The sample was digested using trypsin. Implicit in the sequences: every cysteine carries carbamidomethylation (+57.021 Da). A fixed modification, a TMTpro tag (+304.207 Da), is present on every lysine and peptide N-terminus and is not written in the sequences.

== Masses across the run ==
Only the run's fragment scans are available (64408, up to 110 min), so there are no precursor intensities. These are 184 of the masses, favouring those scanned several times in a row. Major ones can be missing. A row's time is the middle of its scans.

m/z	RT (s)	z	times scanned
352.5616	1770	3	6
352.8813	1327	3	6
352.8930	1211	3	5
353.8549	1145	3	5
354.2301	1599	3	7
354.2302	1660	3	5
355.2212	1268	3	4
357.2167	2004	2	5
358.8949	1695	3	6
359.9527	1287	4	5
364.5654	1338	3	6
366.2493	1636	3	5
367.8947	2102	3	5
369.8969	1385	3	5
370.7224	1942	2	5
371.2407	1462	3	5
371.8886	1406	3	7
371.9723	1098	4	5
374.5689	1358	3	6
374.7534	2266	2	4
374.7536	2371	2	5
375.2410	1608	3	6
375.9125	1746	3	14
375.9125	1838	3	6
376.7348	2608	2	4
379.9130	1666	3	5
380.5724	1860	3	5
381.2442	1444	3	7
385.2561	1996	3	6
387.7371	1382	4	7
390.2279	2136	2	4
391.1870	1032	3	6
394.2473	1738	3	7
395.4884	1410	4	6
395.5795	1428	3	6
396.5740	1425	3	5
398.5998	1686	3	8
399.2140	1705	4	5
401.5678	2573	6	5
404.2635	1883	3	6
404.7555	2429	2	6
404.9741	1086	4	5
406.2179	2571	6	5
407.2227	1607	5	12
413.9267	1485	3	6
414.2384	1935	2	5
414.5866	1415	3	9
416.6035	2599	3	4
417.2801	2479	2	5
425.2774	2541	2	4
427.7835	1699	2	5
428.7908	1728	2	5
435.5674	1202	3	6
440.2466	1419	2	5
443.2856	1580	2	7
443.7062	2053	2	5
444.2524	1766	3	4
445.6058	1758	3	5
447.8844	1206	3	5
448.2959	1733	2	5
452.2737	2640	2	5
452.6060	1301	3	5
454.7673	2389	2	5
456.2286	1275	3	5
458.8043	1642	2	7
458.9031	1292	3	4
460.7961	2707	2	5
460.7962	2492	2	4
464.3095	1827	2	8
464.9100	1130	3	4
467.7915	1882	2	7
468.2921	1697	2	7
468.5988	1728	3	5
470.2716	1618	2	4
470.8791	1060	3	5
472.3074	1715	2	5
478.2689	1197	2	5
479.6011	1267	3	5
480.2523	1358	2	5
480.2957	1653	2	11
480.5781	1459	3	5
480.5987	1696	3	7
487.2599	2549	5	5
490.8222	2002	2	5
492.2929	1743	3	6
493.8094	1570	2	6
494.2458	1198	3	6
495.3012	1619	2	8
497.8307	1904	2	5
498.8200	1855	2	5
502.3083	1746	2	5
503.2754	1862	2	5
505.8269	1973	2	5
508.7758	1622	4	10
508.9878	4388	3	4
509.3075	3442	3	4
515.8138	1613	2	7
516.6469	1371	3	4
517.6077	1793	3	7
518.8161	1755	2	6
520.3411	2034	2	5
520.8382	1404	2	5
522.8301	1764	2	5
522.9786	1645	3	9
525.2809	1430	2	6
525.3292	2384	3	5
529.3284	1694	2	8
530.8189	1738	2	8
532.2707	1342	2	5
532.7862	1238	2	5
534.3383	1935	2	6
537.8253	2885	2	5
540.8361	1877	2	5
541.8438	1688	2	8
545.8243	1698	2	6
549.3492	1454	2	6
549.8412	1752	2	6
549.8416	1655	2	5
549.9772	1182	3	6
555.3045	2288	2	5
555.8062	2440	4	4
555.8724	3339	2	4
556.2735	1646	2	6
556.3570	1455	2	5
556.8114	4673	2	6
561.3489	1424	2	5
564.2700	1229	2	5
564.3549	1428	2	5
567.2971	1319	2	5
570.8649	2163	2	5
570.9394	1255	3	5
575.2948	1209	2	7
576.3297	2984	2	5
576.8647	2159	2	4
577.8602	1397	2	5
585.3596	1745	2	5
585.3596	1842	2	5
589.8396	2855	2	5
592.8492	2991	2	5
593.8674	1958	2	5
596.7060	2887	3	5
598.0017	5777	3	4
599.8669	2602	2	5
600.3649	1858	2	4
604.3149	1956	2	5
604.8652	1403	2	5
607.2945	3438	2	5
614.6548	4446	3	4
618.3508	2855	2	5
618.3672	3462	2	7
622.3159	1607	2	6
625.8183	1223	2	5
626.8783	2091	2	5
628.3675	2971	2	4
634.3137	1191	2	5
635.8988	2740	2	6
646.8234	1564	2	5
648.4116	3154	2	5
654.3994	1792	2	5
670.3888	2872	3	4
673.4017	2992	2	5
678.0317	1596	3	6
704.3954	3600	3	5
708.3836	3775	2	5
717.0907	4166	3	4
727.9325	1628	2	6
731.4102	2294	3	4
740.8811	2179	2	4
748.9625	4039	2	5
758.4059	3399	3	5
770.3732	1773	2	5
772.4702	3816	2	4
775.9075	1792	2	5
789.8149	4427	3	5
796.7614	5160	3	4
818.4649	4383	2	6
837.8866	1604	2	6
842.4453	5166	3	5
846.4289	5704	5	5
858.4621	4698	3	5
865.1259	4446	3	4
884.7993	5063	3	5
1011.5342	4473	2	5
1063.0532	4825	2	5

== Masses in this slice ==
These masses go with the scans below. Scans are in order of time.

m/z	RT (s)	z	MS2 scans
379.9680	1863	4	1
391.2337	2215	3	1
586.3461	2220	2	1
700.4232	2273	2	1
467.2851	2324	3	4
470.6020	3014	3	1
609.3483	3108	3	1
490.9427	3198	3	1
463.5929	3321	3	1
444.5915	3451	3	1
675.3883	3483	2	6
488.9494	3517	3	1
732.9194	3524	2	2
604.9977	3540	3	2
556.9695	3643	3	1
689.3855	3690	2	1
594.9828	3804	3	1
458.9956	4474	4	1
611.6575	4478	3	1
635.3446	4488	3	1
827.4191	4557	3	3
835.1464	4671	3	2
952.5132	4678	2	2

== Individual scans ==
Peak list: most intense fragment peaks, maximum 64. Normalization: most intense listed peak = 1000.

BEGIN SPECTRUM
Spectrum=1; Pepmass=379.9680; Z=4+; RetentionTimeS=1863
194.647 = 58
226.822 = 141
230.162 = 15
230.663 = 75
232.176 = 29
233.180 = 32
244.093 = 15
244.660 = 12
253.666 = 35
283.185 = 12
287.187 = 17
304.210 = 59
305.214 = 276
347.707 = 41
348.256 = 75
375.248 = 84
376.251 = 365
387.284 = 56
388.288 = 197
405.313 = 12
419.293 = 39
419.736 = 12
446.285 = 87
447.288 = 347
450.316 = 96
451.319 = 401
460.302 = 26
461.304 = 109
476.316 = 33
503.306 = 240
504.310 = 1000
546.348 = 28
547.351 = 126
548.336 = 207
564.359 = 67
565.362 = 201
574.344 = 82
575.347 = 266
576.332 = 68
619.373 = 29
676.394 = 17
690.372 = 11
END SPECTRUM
Suggested sequence: IFEEENK
ID confidence: leaning, 75%
Not ruled out: nothing close
Explained peaks: 283.185 y2++, 305.214 intact tag, 347.707 y3++, 451.319 y1+, 547.351 b2-H2O+, 548.336 y2-NH3+, 565.362 b2+, 676.394 b3-H2O+

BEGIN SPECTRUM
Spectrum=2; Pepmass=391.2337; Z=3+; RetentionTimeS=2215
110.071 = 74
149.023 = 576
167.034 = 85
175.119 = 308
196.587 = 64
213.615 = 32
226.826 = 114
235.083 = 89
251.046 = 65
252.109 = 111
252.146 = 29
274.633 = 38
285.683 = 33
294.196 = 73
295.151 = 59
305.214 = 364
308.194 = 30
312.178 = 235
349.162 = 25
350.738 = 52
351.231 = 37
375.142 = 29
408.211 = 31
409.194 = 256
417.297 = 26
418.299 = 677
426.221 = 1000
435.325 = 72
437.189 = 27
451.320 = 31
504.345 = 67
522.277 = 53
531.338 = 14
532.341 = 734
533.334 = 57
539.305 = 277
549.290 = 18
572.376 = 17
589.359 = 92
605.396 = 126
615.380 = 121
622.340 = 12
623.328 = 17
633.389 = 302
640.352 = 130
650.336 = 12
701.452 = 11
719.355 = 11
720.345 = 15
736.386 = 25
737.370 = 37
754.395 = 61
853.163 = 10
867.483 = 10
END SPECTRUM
Suggested sequence: LNTINHR
ID confidence: confident, 99%
Not ruled out: nothing close
Explained peaks: 110.071 imm(H), 175.119 y1+, 213.615 y3++, 252.109 internal NH, 295.151 y2-NH3+, 305.214 intact tag, 312.178 y2+, 408.211 y3-H2O+, 409.194 y3-NH3+, 418.299 b1+, 426.221 y3+, 504.345 a2+, 522.277 y4-NH3+, 532.341 b2+, 539.305 y4+, 605.396 a3+, 615.380 b3-H2O+, 622.340 y5-H2O+, 623.328 y5-NH3+, 633.389 b3+, 640.352 y5+, 736.386 y6-H2O+, 737.370 y6-NH3+, 754.395 y6+

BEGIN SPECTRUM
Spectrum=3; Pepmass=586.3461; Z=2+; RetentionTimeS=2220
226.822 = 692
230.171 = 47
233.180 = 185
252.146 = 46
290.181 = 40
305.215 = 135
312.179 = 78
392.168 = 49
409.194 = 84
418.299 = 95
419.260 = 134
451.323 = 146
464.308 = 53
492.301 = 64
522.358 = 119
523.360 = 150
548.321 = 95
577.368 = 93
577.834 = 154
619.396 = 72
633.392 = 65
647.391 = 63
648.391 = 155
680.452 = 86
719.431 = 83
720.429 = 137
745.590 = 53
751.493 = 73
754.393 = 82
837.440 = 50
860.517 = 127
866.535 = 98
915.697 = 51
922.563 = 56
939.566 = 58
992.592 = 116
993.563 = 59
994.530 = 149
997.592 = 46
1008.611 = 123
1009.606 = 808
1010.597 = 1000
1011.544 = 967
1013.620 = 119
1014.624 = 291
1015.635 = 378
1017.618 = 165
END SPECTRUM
The same neutral mass as scan 2, at another charge and at about the same time. Recurring here: scan 2's b1+, b3+, y2+ and y6+.
Suggested sequence: LNTINHR
ID confidence: fairly confident, 90%
Not ruled out: nothing close
Explained peaks: 305.215 intact tag, 312.179 y2+, 409.194 y3-NH3+, 418.299 b1+, 577.834 parent-NH3++, 633.392 b3+, 754.393 y6+, 860.517 b5+

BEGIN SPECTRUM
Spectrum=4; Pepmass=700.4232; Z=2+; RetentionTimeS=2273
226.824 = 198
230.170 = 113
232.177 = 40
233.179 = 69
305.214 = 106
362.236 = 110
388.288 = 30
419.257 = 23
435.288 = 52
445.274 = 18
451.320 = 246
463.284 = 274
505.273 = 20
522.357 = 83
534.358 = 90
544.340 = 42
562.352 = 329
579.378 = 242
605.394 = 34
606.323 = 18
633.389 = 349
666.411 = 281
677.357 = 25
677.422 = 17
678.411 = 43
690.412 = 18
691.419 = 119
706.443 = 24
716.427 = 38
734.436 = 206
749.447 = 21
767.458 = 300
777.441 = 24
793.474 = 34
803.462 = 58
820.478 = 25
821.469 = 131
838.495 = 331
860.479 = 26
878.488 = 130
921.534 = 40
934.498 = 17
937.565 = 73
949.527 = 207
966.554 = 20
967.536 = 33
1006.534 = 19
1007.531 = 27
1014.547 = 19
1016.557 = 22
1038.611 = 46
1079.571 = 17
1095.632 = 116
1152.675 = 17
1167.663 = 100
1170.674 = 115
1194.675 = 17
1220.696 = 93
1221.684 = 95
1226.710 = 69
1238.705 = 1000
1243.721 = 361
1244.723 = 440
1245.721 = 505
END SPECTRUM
Suggested sequence: GTVATSGAK
ID confidence: confident, 99%
Not ruled out: nothing close
Explained peaks: 305.214 intact tag, 362.236 b1+, 435.288 a2+, 445.274 b2-H2O+, 451.320 y1+, 463.284 b2+, 522.357 y2+, 534.358 a3+, 544.340 b3-H2O+, 562.352 b3+, 579.378 y3+, 605.394 a4+, 633.389 b4+, 666.411 y4+, 691.419 parent-H2O++, 706.443 a5+, 716.427 b5-H2O+, 734.436 b5+, 749.447 y5-H2O+, 767.458 y5+, 793.474 a6+, 803.462 b6-H2O+, 820.478 y6-H2O+, 821.469 b6+, 838.495 y6+, 860.479 b7-H2O+, 878.488 b7+, 921.534 a8+, 937.565 y7+, 949.527 b8+, 1038.611 y8+

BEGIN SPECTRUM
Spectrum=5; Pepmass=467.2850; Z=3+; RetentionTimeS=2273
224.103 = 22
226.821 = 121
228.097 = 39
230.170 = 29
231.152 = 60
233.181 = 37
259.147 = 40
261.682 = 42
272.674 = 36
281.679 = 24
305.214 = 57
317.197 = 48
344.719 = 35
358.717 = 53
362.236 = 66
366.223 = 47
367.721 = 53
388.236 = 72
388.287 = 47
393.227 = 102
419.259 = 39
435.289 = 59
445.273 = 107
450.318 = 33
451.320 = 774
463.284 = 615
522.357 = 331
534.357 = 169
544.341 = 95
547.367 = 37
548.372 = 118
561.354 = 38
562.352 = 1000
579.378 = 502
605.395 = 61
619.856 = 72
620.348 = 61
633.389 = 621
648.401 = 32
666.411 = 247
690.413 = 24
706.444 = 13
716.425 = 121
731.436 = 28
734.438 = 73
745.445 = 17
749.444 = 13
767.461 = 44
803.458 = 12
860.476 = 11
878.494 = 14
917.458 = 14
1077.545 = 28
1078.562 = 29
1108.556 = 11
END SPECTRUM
Same neutral mass as scan 4, in a different charge state and at about the same time. Shared peaks include that scan's b4+, b5+, b7+, y1+, y2+, y3+, y4+ and y5+.
Suggested sequence: GTVATSGAK
ID confidence: confident, 99%
Not ruled out: nothing close
Explained peaks: 261.682 y2++, 281.679 y3-NH3++, 305.214 intact tag, 362.236 b1+, 435.289 a2+, 445.273 b2-H2O+, 451.320 y1+, 463.284 b2+, 522.357 y2+, 534.357 a3+, 544.341 b3-H2O+, 562.352 b3+, 579.378 y3+, 605.395 a4+, 633.389 b4+, 648.401 y4-H2O+, 666.411 y4+, 706.444 a5+, 716.425 b5-H2O+, 734.438 b5+, 749.444 y5-H2O+, 767.461 y5+, 803.458 b6-H2O+, 860.476 b7-H2O+, 878.494 b7+

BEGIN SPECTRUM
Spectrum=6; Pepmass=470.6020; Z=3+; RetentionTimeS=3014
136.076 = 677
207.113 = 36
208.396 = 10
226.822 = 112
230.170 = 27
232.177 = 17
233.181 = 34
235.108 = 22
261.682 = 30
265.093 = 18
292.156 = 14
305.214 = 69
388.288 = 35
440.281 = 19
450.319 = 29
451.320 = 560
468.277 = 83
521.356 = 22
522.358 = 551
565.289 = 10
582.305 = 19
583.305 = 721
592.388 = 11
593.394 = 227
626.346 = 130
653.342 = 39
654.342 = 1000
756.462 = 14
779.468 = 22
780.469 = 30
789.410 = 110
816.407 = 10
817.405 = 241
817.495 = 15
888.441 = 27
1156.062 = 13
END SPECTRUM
Suggested sequence: YDAYAAK
ID confidence: confident, 99%
Not ruled out: nothing close
Explained peaks: 136.076 imm(Y), 207.113 internal AY-CO, 235.108 internal AY, 261.682 y2++, 305.214 intact tag, 440.281 a1+, 451.320 y1+, 468.277 b1+, 522.358 y2+, 565.289 b2-H2O+, 583.305 b2+, 593.394 y3+, 626.346 a3+, 654.342 b3+, 756.462 y4+, 789.410 a4+, 817.405 b4+, 888.441 b5+

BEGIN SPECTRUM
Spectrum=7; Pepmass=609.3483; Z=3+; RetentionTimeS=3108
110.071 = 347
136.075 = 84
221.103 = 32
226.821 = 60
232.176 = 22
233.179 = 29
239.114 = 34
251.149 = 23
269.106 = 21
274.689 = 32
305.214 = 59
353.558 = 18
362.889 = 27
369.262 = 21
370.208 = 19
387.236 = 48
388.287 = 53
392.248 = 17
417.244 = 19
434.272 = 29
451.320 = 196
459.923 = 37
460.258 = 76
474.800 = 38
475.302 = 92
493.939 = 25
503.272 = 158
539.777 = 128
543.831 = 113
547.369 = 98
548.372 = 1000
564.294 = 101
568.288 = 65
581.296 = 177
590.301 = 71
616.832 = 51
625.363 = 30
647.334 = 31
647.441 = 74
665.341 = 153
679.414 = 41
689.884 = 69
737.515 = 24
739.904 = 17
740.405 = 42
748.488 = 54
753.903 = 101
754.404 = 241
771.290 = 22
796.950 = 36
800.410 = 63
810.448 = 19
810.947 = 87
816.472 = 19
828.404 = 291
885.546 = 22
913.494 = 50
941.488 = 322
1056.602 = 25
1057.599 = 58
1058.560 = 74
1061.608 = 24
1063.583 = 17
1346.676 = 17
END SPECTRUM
Suggested sequence: SGDTYLHTVPK
ID confidence: confident, 99%
Not ruled out: nothing close
Explained peaks: 110.071 imm(H), 136.075 imm(Y), 221.103 internal HT-H2O, 239.114 internal HT, 251.149 internal LH, 274.689 y2++, 305.214 intact tag, 392.248 b1+, 434.272 y5-H2O++, 451.320 y1+, 539.777 b7++, 548.372 y2+, 564.294 b3+, 581.296 b8-H2O++, 590.301 b8++, 647.334 b4-H2O+, 647.441 y3+, 665.341 b4+, 748.488 y4+, 800.410 a5+, 828.404 b5+, 885.546 y5+, 913.494 a6+, 941.488 b6+

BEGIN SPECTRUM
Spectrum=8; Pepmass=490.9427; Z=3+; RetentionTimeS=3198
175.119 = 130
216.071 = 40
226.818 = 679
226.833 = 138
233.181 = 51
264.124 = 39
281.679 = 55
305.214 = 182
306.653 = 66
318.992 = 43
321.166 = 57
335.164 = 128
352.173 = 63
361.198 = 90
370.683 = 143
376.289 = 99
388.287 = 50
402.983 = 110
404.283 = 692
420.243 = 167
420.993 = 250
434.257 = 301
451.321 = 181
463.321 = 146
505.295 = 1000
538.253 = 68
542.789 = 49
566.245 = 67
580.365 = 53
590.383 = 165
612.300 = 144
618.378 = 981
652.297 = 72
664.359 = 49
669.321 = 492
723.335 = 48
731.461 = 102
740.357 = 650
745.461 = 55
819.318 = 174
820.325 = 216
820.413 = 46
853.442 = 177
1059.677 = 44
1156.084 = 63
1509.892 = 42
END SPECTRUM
Suggested sequence: EAIIAGGGHWR
ID confidence: confident, 99%
Not ruled out: nothing close
Explained peaks: 175.119 y1+, 305.214 intact tag, 306.653 y5++, 335.164 y6++, 361.198 y2+, 370.683 y7++, 434.257 b1+, 505.295 b2+, 538.253 y4-NH3+, 590.383 a3+, 612.300 y5+, 618.378 b3+, 652.297 y6-NH3+, 669.321 y6+, 723.335 y7-NH3+, 731.461 b4+, 740.357 y7+, 853.442 y8+

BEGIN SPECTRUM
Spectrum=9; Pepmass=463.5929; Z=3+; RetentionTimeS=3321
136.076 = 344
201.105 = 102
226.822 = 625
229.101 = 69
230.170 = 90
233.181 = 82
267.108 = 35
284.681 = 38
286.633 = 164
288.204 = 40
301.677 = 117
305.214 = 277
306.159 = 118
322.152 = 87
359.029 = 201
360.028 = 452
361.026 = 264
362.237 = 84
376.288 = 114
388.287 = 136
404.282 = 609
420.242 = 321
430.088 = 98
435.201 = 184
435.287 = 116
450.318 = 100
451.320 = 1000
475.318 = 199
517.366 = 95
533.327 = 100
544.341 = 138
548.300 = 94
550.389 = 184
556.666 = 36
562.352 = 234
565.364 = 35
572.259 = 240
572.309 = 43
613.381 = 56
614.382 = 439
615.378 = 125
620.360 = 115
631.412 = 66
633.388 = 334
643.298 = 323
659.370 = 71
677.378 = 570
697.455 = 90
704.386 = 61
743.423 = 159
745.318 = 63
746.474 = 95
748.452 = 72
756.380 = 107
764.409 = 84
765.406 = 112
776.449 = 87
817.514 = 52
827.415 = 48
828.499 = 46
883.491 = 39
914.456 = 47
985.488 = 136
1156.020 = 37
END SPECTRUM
Suggested sequence: VASALAHEMR
ID confidence: confident, 99%
Not ruled out: nothing close
Explained peaks: 286.633 y4++, 305.214 intact tag, 306.159 y2+, 322.152 y5++, 376.288 a1+, 404.282 b1+, 435.201 y3+, 475.318 b2+, 544.341 b3-H2O+, 562.352 b3+, 572.259 y4+, 615.378 b4-H2O+, 633.388 b4+, 643.298 y5+, 746.474 b5+, 756.380 y6+, 817.514 b6+, 827.415 y7+, 914.456 y8+, 985.488 y9+

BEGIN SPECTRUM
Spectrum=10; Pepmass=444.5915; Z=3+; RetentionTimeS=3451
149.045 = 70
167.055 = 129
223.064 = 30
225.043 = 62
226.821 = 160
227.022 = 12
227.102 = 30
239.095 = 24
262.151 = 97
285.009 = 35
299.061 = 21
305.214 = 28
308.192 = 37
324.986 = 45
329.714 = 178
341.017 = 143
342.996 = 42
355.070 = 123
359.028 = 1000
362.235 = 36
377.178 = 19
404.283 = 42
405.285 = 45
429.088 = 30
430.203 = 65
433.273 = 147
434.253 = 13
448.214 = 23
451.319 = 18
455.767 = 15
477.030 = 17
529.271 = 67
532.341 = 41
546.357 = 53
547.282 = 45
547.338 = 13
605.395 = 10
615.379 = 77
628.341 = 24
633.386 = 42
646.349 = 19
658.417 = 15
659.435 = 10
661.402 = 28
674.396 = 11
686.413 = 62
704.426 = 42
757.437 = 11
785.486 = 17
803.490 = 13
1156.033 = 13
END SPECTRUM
Suggested sequence: GALS(-h2o)AVVADSR
ID confidence: doubtful, 30%
Not ruled out: GALSAVVAD(-h2o)SR, doubtful, 25%
Explained peaks (best match): 262.151 y2+, 305.214 intact tag, 362.235 b1+, 377.178 y3+, 430.203 y4-H2O+, 433.273 b2+, 448.214 y4+, 529.271 y5-H2O+, 546.357 b3+, 547.282 y5+, 615.379 b4+, 628.341 y6-H2O+, 646.349 y6+, 658.417 a5+, 686.413 b5+, 785.486 b6+

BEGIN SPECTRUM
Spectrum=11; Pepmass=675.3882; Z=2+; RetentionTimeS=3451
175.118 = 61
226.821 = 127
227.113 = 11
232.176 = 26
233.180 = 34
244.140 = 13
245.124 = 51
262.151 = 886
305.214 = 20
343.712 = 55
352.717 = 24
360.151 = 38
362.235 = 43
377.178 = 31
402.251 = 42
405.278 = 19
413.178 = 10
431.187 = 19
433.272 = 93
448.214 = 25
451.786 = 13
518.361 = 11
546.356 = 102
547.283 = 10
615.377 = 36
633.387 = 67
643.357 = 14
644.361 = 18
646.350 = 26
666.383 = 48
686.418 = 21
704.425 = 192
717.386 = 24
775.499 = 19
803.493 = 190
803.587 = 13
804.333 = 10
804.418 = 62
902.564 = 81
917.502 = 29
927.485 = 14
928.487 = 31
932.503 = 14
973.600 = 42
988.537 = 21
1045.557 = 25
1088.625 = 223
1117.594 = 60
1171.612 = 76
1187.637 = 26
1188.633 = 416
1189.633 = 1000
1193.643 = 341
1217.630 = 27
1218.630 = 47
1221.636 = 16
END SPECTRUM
Suggested sequence: GALSAVVADSR
ID confidence: confident, 99%
Not ruled out: nothing close
Explained peaks: 175.118 y1+, 244.140 y2-H2O+, 245.124 y2-NH3+, 262.151 y2+, 305.214 intact tag, 360.151 y3-NH3+, 362.235 b1+, 377.178 y3+, 405.278 a2+, 431.187 y4-NH3+, 433.272 b2+, 448.214 y4+, 518.361 a3+, 546.356 b3+, 547.283 y5+, 615.377 b4-H2O+, 633.387 b4+, 646.350 y6+, 666.383 parent-H2O++, 686.418 b5-H2O+, 704.425 b5+, 717.386 y7+, 775.499 a6+, 803.493 b6+, 804.418 y8+, 902.564 b7+, 917.502 y9+, 973.600 b8+, 988.537 y10+, 1088.625 b9+

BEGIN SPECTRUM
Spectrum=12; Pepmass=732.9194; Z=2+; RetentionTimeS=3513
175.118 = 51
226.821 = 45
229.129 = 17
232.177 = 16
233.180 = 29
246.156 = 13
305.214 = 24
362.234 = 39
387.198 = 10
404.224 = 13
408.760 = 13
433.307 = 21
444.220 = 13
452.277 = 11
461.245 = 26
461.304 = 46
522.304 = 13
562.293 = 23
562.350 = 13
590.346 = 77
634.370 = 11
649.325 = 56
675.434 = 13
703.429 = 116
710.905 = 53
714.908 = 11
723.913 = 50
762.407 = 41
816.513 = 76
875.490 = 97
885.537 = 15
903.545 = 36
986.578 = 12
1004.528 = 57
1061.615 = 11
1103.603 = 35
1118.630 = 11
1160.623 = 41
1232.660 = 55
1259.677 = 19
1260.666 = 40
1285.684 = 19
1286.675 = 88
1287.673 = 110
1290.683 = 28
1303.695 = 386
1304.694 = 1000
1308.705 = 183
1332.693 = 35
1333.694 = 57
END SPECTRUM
Suggested sequence: GVELLSTGGTAR
ID confidence: confident, 99%
Not ruled out: nothing close
Explained peaks: 175.118 y1+, 229.129 y2-NH3+, 246.156 y2+, 305.214 intact tag, 362.234 b1+, 387.198 y4-NH3+, 404.224 y4+, 433.307 a2+, 444.220 y5-NH3+, 461.245 y5+, 461.304 b2+, 562.293 y6+, 562.350 a3+, 590.346 b3+, 649.325 y7+, 675.434 a4+, 703.429 b4+, 723.913 parent-H2O++, 762.407 y8+, 816.513 b5+, 875.490 y9+, 885.537 b6-H2O+, 903.545 b6+, 986.578 b7-H2O+, 1004.528 y10+, 1061.615 b8+, 1103.603 y11+, 1118.630 b9+

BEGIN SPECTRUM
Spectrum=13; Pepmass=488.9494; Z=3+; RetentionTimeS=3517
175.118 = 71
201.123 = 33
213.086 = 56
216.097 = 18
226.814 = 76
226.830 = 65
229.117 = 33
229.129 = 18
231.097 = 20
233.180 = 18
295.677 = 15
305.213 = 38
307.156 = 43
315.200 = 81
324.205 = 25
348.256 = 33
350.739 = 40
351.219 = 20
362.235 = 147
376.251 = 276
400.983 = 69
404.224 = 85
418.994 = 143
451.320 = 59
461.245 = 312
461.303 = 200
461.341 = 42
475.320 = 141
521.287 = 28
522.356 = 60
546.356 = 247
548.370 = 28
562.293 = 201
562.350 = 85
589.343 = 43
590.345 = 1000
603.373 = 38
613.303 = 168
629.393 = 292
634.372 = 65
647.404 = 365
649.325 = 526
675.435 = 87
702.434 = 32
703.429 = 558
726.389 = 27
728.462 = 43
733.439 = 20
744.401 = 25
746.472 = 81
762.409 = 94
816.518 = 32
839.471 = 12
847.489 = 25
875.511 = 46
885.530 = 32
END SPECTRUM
The same neutral mass as scan 12, in a different charge state and at about the same time. Recurring here: scan 12's b4+, b5+, y1+, y4+, y5+, y6+, y7+ and y8+.
Suggested sequence: GVELLSTGGTAR
ID confidence: confident, 99%
Not ruled out: nothing close
Explained peaks: 175.118 y1+, 201.123 internal LS, 216.097 internal TGG, 229.117 internal VE, 229.129 y2-NH3+, 305.213 intact tag, 362.235 b1+, 404.224 y4+, 461.245 y5+, 461.303 b2+, 562.293 y6+, 562.350 a3+, 590.345 b3+, 649.325 y7+, 675.435 a4+, 703.429 b4+, 744.401 y8-H2O+, 762.409 y8+, 816.518 b5+, 885.530 b6-H2O+

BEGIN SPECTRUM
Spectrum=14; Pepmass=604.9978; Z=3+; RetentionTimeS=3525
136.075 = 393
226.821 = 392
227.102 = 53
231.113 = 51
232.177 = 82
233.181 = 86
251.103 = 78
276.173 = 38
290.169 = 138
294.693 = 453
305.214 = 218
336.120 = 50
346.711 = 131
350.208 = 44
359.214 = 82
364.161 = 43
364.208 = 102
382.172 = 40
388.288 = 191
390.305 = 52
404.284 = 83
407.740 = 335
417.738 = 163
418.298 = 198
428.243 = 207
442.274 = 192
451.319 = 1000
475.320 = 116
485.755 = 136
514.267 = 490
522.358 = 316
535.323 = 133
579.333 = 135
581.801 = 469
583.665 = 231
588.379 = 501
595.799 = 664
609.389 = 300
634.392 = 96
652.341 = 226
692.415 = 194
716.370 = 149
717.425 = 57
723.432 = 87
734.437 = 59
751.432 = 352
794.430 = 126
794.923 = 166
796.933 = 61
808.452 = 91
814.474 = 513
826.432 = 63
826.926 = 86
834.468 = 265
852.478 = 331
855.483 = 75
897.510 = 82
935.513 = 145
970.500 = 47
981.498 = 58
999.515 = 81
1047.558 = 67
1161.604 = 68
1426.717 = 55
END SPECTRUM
Suggested sequence: LGEFTM(ox)PEHK
ID confidence: confident, 99%
Not ruled out: nothing close
Explained peaks: 294.693 y2++, 305.214 intact tag, 350.208 y3-H2O++, 359.214 y3++, 364.161 internal PEH, 390.305 a1+, 407.740 y4++, 418.298 b1+, 451.319 y1+, 475.320 b2+, 583.665 parent-CH4SO+++, 588.379 y2+, 717.425 y3+, 723.432 a4+, 751.432 b4+, 814.474 y4+, 834.468 b5-H2O+, 852.478 b5+, 897.510 y5-CH4SO+, 935.513 b6-CH4SO+, 981.498 b6-H2O+, 999.515 b6+, 1161.604 b8-CH4SO+

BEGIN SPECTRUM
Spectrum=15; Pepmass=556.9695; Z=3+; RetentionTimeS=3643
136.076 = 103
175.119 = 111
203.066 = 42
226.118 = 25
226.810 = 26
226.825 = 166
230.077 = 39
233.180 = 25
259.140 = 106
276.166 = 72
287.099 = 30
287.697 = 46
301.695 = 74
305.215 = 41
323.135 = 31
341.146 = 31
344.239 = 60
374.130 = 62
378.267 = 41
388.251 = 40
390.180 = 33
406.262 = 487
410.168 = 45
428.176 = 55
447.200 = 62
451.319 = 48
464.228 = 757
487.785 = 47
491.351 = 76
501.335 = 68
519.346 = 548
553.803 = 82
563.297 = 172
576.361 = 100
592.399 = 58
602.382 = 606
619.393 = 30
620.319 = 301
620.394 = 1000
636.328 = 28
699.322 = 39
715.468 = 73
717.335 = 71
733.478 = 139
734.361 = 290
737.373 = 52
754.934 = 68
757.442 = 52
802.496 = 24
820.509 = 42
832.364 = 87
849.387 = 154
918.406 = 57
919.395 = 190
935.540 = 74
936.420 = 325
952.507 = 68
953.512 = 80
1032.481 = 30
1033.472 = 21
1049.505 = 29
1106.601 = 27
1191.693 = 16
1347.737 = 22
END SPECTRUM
Suggested sequence: TLTISDNGVGMTR
ID confidence: confident, 99%
Not ruled out: nothing close
Explained peaks: 175.119 y1+, 203.066 internal SD, 230.077 internal DN, 259.140 y2-NH3+, 276.166 y2+, 287.099 internal DNG, 305.215 intact tag, 374.130 internal SDNG, 378.267 a1+, 390.180 y3-NH3+, 406.262 b1+, 447.200 y4-NH3+, 464.228 y4+, 491.351 a2+, 501.335 b2-H2O+, 519.346 b2+, 563.297 y5+, 592.399 a3+, 602.382 b3-H2O+, 620.319 y6+, 620.394 b3+, 715.468 b4-H2O+, 717.335 y7-NH3+, 733.478 b4+, 734.361 y7+, 802.496 b5-H2O+, 820.509 b5+, 832.364 y8-NH3+, 849.387 y8+, 918.406 y9-H2O+, 919.395 y9-NH3+, 935.540 b6+, 936.420 y9+, 1032.481 y10-NH3+, 1049.505 y10+, 1106.601 b8+

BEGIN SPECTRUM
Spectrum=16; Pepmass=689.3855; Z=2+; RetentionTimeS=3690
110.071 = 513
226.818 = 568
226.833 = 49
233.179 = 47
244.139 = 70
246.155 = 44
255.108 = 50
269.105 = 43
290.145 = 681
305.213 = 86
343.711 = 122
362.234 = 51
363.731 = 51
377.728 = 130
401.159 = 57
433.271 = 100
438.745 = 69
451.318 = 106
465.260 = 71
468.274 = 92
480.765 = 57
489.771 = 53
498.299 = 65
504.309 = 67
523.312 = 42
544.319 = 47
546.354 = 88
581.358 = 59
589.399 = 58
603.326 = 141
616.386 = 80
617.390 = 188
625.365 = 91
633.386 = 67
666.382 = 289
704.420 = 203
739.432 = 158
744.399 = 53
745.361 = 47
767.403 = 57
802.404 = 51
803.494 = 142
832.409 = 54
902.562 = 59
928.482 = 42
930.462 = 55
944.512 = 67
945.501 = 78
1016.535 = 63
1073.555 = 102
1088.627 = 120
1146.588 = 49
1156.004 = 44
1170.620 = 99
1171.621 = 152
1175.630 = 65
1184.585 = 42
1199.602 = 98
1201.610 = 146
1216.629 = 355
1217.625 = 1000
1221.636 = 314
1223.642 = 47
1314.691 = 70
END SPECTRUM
Compared with scan 11, the neutral mass is about 27.99 Da heavier. Shared peaks include scan 11's b1+, b2+, b3+, b4+, b5+, b6+, b7+ and b9+. Moved by the same mass: scan 11's y2+ to 290.145, y8+ to 832.409, y9+ to 945.501, y10+ to 1016.535.
Suggested sequence: GALSAVVADS(fo)R
ID confidence: fairly confident, 90%
Not ruled out: nothing close
Explained peaks: 290.145 y2+, 305.213 intact tag, 362.234 b1+, 433.271 b2+, 546.354 b3+, 633.386 b4+, 704.420 b5+, 803.494 b6+, 832.409 y8+, 902.562 b7+, 928.482 y9-NH3+, 945.501 y9+, 1016.535 y10+, 1088.627 b9+

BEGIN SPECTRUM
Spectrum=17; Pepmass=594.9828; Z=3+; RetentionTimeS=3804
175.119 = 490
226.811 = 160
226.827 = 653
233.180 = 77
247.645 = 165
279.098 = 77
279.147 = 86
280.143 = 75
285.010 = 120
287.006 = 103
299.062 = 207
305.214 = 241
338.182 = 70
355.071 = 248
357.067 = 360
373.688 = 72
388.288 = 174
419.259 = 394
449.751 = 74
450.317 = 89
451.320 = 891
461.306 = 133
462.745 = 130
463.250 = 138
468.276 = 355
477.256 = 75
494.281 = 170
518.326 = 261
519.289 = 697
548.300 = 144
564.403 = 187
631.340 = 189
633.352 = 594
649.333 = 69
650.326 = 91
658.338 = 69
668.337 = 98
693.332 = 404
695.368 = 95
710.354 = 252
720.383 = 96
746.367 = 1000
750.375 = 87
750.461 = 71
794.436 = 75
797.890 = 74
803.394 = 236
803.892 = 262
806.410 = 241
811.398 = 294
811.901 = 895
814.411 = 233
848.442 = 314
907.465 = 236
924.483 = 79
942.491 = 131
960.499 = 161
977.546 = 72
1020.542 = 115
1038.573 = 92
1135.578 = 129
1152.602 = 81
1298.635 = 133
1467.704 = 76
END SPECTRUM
Suggested sequence: YYDLTLSEYRR
ID confidence: confident, 99%
Not ruled out: nothing close
Explained peaks: 175.119 y1+, 247.645 y3++, 305.214 intact tag, 462.745 y7++, 463.250 y7++ isotope, 468.276 b1+, 477.256 y3-NH3+, 494.281 y3+, 519.289 y8++, 631.340 b2+, 649.333 y10-H2O++, 658.338 y10++, 693.332 y5-NH3+, 710.354 y5+, 746.367 b3+, 806.410 y6-NH3+, 907.465 y7-NH3+, 924.483 y7+, 942.491 b5-H2O+, 960.499 b5+, 1020.542 y8-NH3+, 1135.578 y9-NH3+, 1152.602 y9+, 1298.635 y10-NH3+

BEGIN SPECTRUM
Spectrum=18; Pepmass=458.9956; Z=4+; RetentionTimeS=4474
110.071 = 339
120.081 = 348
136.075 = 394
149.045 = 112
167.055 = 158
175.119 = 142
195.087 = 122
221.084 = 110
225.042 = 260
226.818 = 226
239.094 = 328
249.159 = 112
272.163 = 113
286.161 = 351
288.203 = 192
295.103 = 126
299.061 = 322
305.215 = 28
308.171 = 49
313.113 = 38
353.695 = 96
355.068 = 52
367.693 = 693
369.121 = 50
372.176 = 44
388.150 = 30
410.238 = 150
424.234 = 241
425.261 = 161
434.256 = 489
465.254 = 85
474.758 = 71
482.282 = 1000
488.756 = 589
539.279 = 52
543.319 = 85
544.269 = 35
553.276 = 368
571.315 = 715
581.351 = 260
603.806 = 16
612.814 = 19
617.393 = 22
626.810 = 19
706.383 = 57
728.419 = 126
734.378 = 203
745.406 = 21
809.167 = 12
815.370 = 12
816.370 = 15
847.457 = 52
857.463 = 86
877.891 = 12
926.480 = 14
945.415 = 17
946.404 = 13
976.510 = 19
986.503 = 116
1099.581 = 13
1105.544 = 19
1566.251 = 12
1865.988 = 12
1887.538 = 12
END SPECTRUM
Suggested sequence: EHYIEEFVGHLR
ID confidence: confident, 99%
Not ruled out: nothing close
Explained peaks: 110.071 imm(H), 120.081 imm(F), 136.075 imm(Y), 175.119 y1+, 195.087 internal GH, 286.161 b2++, 288.203 y2+, 305.215 intact tag, 308.171 internal GHL, 367.693 b3++, 372.176 internal IEE, 424.234 b4++, 425.261 y3+, 434.256 b1+, 465.254 y4-NH3+, 482.282 y4+, 488.756 b5++, 543.319 a2+, 544.269 b6-H2O++, 553.276 b6++, 571.315 b2+, 581.351 y5+, 626.810 b7++, 706.383 a3+, 728.419 y6+, 734.378 b3+, 847.457 b4+, 857.463 y7+, 976.510 b5+, 986.503 y8+, 1099.581 y9+, 1105.544 b6+

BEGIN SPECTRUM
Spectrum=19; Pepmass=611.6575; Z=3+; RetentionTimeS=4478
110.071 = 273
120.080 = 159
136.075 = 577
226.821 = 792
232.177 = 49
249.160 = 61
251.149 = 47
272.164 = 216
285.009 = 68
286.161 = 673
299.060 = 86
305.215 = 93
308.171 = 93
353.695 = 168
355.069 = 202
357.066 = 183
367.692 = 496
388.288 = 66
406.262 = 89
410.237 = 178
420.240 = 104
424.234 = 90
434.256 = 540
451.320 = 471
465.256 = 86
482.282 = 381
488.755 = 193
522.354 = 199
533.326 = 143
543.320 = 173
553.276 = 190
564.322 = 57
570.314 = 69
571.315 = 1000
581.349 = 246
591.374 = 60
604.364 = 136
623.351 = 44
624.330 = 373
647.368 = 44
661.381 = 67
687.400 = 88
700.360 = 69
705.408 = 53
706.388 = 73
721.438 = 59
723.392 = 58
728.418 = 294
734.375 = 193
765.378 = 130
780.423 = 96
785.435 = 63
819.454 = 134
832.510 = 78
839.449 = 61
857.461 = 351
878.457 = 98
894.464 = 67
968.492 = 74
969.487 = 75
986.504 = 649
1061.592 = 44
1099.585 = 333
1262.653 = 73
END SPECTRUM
Same neutral mass as scan 18, at another charge and at about the same time. Shared peaks include scan 18's b5++, b6++, y4+, y5+, y6+, y7+, y8+ and y9+.
Suggested sequence: EHYIEEFVGHLR
ID confidence: confident, 99%
Not ruled out: nothing close
Explained peaks: 110.071 imm(H), 120.080 imm(F), 136.075 imm(Y), 251.149 internal HL, 286.161 b2++, 305.215 intact tag, 308.171 internal GHL, 367.692 b3++, 406.262 a1+, 424.234 b4++, 434.256 b1+, 465.256 y4-NH3+, 482.282 y4+, 488.755 b5++, 543.320 a2+, 553.276 b6++, 564.322 y5-NH3+, 571.315 b2+, 581.349 y5+, 700.360 y11++, 706.388 a3+, 728.418 y6+, 734.375 b3+, 839.449 y7-H2O+, 857.461 y7+, 968.492 y8-H2O+, 969.487 y8-H2O+ isotope, 986.504 y8+, 1099.585 y9+, 1262.653 y10+

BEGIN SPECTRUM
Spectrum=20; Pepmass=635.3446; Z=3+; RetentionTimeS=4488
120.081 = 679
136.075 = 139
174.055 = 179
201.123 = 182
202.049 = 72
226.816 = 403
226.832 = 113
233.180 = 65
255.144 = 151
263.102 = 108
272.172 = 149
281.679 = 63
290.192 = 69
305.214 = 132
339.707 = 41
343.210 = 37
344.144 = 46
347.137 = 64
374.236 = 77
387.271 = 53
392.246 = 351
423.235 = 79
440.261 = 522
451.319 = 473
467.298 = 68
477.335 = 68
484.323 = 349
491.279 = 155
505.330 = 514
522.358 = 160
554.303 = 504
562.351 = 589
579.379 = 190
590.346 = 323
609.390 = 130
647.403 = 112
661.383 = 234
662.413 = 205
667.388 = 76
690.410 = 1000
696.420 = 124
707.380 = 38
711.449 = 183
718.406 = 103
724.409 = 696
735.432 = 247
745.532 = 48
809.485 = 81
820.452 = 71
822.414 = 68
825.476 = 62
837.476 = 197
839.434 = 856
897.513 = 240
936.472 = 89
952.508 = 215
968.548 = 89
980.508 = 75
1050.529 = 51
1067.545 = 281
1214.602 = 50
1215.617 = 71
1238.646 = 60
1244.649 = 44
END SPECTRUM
Suggested sequence: SLGQFN(deam)LDGINPAPR
ID confidence: confident, 98%
Not ruled out: nothing close
Explained peaks: 120.081 imm(F), 255.144 y2-NH3+, 263.102 internal FN(deam), 272.172 y2+, 305.214 intact tag, 343.210 y3+, 344.144 internal N(deam)LD, 392.246 b1+, 423.235 y4-NH3+, 440.261 y4+, 477.335 a2+, 505.330 b2+, 554.303 y5+, 562.351 b3+, 662.413 a4+, 667.388 y6+, 690.410 b4+, 707.380 y7-NH3+, 724.409 y7+, 809.485 a5+, 820.452 b5-NH3+, 822.414 y8-NH3+, 837.476 b5+, 839.434 y8+, 952.508 b6+, 1050.529 y10-NH3+, 1067.545 y10+

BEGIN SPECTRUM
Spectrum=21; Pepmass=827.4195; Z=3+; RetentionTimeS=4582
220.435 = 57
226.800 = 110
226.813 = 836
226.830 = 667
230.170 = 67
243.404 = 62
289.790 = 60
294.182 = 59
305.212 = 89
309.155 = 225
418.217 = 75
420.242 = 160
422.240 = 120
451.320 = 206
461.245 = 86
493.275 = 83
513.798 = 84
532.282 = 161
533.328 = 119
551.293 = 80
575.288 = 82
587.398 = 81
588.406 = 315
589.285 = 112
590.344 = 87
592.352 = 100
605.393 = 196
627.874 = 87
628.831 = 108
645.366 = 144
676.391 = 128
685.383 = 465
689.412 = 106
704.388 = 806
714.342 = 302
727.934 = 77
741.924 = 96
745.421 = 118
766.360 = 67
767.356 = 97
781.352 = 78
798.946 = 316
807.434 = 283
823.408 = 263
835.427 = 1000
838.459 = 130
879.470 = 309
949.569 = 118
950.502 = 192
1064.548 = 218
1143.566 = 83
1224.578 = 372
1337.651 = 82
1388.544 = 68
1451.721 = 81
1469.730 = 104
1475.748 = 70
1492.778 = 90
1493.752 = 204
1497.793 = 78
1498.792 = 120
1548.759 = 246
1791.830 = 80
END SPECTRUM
Suggested sequence: DLGNMPPNICNAAYLASQAR
ID confidence: confident, 99%
Not ruled out: nothing close
Explained peaks: 305.212 intact tag, 309.155 internal PPN, 420.242 b1+, 422.240 internal PPNI, 461.245 y4+, 532.282 y5+, 533.328 b2+, 590.344 b3+, 645.366 y6+, 676.391 a4+, 704.388 b4+, 766.360 y14-NH3++, 807.434 a5+, 823.408 y15++, 835.427 b5+, 879.470 y8+, 950.502 y9+, 1064.548 y10+, 1143.566 b8+, 1224.578 y11+, 1337.651 y12+, 1451.721 y13+, 1548.759 y14+

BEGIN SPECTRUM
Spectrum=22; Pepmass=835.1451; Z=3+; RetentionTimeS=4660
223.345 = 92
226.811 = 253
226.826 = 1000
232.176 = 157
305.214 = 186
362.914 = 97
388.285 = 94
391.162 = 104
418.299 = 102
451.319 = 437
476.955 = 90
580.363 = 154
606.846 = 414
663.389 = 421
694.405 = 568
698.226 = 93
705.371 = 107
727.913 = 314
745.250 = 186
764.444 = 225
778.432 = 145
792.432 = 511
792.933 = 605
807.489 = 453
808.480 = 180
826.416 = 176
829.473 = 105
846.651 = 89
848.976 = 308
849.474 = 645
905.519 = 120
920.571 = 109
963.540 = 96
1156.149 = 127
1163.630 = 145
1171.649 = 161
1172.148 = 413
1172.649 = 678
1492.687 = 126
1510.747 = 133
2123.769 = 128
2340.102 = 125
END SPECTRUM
Suggested sequence: not identified

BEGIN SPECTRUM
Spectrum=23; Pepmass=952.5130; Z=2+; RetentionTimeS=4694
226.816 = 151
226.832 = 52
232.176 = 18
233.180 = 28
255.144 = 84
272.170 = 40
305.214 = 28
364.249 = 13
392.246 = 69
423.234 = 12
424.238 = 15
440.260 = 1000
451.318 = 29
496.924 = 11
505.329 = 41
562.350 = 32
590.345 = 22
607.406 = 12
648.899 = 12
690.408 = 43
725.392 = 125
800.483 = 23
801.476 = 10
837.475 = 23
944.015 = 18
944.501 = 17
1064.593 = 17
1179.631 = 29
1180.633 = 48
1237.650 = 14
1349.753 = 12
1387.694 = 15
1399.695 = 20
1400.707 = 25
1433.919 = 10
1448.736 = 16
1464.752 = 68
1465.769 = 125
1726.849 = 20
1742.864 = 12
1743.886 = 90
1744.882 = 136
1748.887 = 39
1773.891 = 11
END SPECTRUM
The same neutral mass as scan 20, at another charge, but 3 min later. A modification may sit on another residue here, which would move the fragments between the two sites. Recurring here: scan 20's b1+, b2+, b3+, b4+, b5+, y2+ and y4+.
Suggested sequence: SLGQFNLDGIN(deam)PAPR
ID confidence: confident, 99%
Not ruled out: nothing close
Explained peaks: 255.144 y2-NH3+, 272.170 y2+, 305.214 intact tag, 364.249 a1+, 392.246 b1+, 423.234 y4-NH3+, 440.260 y4+, 505.329 b2+, 562.350 b3+, 690.408 b4+, 725.392 y7+, 837.475 b5+, 1064.593 b7+, 1179.631 b8+, 1399.695 y13+, 1400.707 y13+ isotope, 1464.752 b11+

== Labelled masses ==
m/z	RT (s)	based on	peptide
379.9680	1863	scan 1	IFEEENK (uncertain)
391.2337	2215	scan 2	LNTINHR
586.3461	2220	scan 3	LNTINHR
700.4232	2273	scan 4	GTVATSGAK
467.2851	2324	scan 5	GTVATSGAK
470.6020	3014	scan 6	YDAYAAK
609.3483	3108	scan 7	SGDTYLHTVPK
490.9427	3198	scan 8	EAIIAGGGHWR
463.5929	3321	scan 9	VASALAHEMR
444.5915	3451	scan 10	GALS(-h2o)AVVADSR (only a guess)
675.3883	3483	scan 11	GALSAVVADSR
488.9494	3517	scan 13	GVELLSTGGTAR
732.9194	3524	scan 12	GVELLSTGGTAR
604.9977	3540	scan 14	LGEFTM(ox)PEHK
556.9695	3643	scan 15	TLTISDNGVGMTR
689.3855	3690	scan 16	GALSAVVADS(fo)R
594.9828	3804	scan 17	YYDLTLSEYRR
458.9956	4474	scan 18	EHYIEEFVGHLR
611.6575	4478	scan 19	EHYIEEFVGHLR
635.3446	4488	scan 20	SLGQFN(deam)LDGINPAPR
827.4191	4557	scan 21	DLGNMPPNICNAAYLASQAR
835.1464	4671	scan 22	unlabelled
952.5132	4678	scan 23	SLGQFNLDGIN(deam)PAPR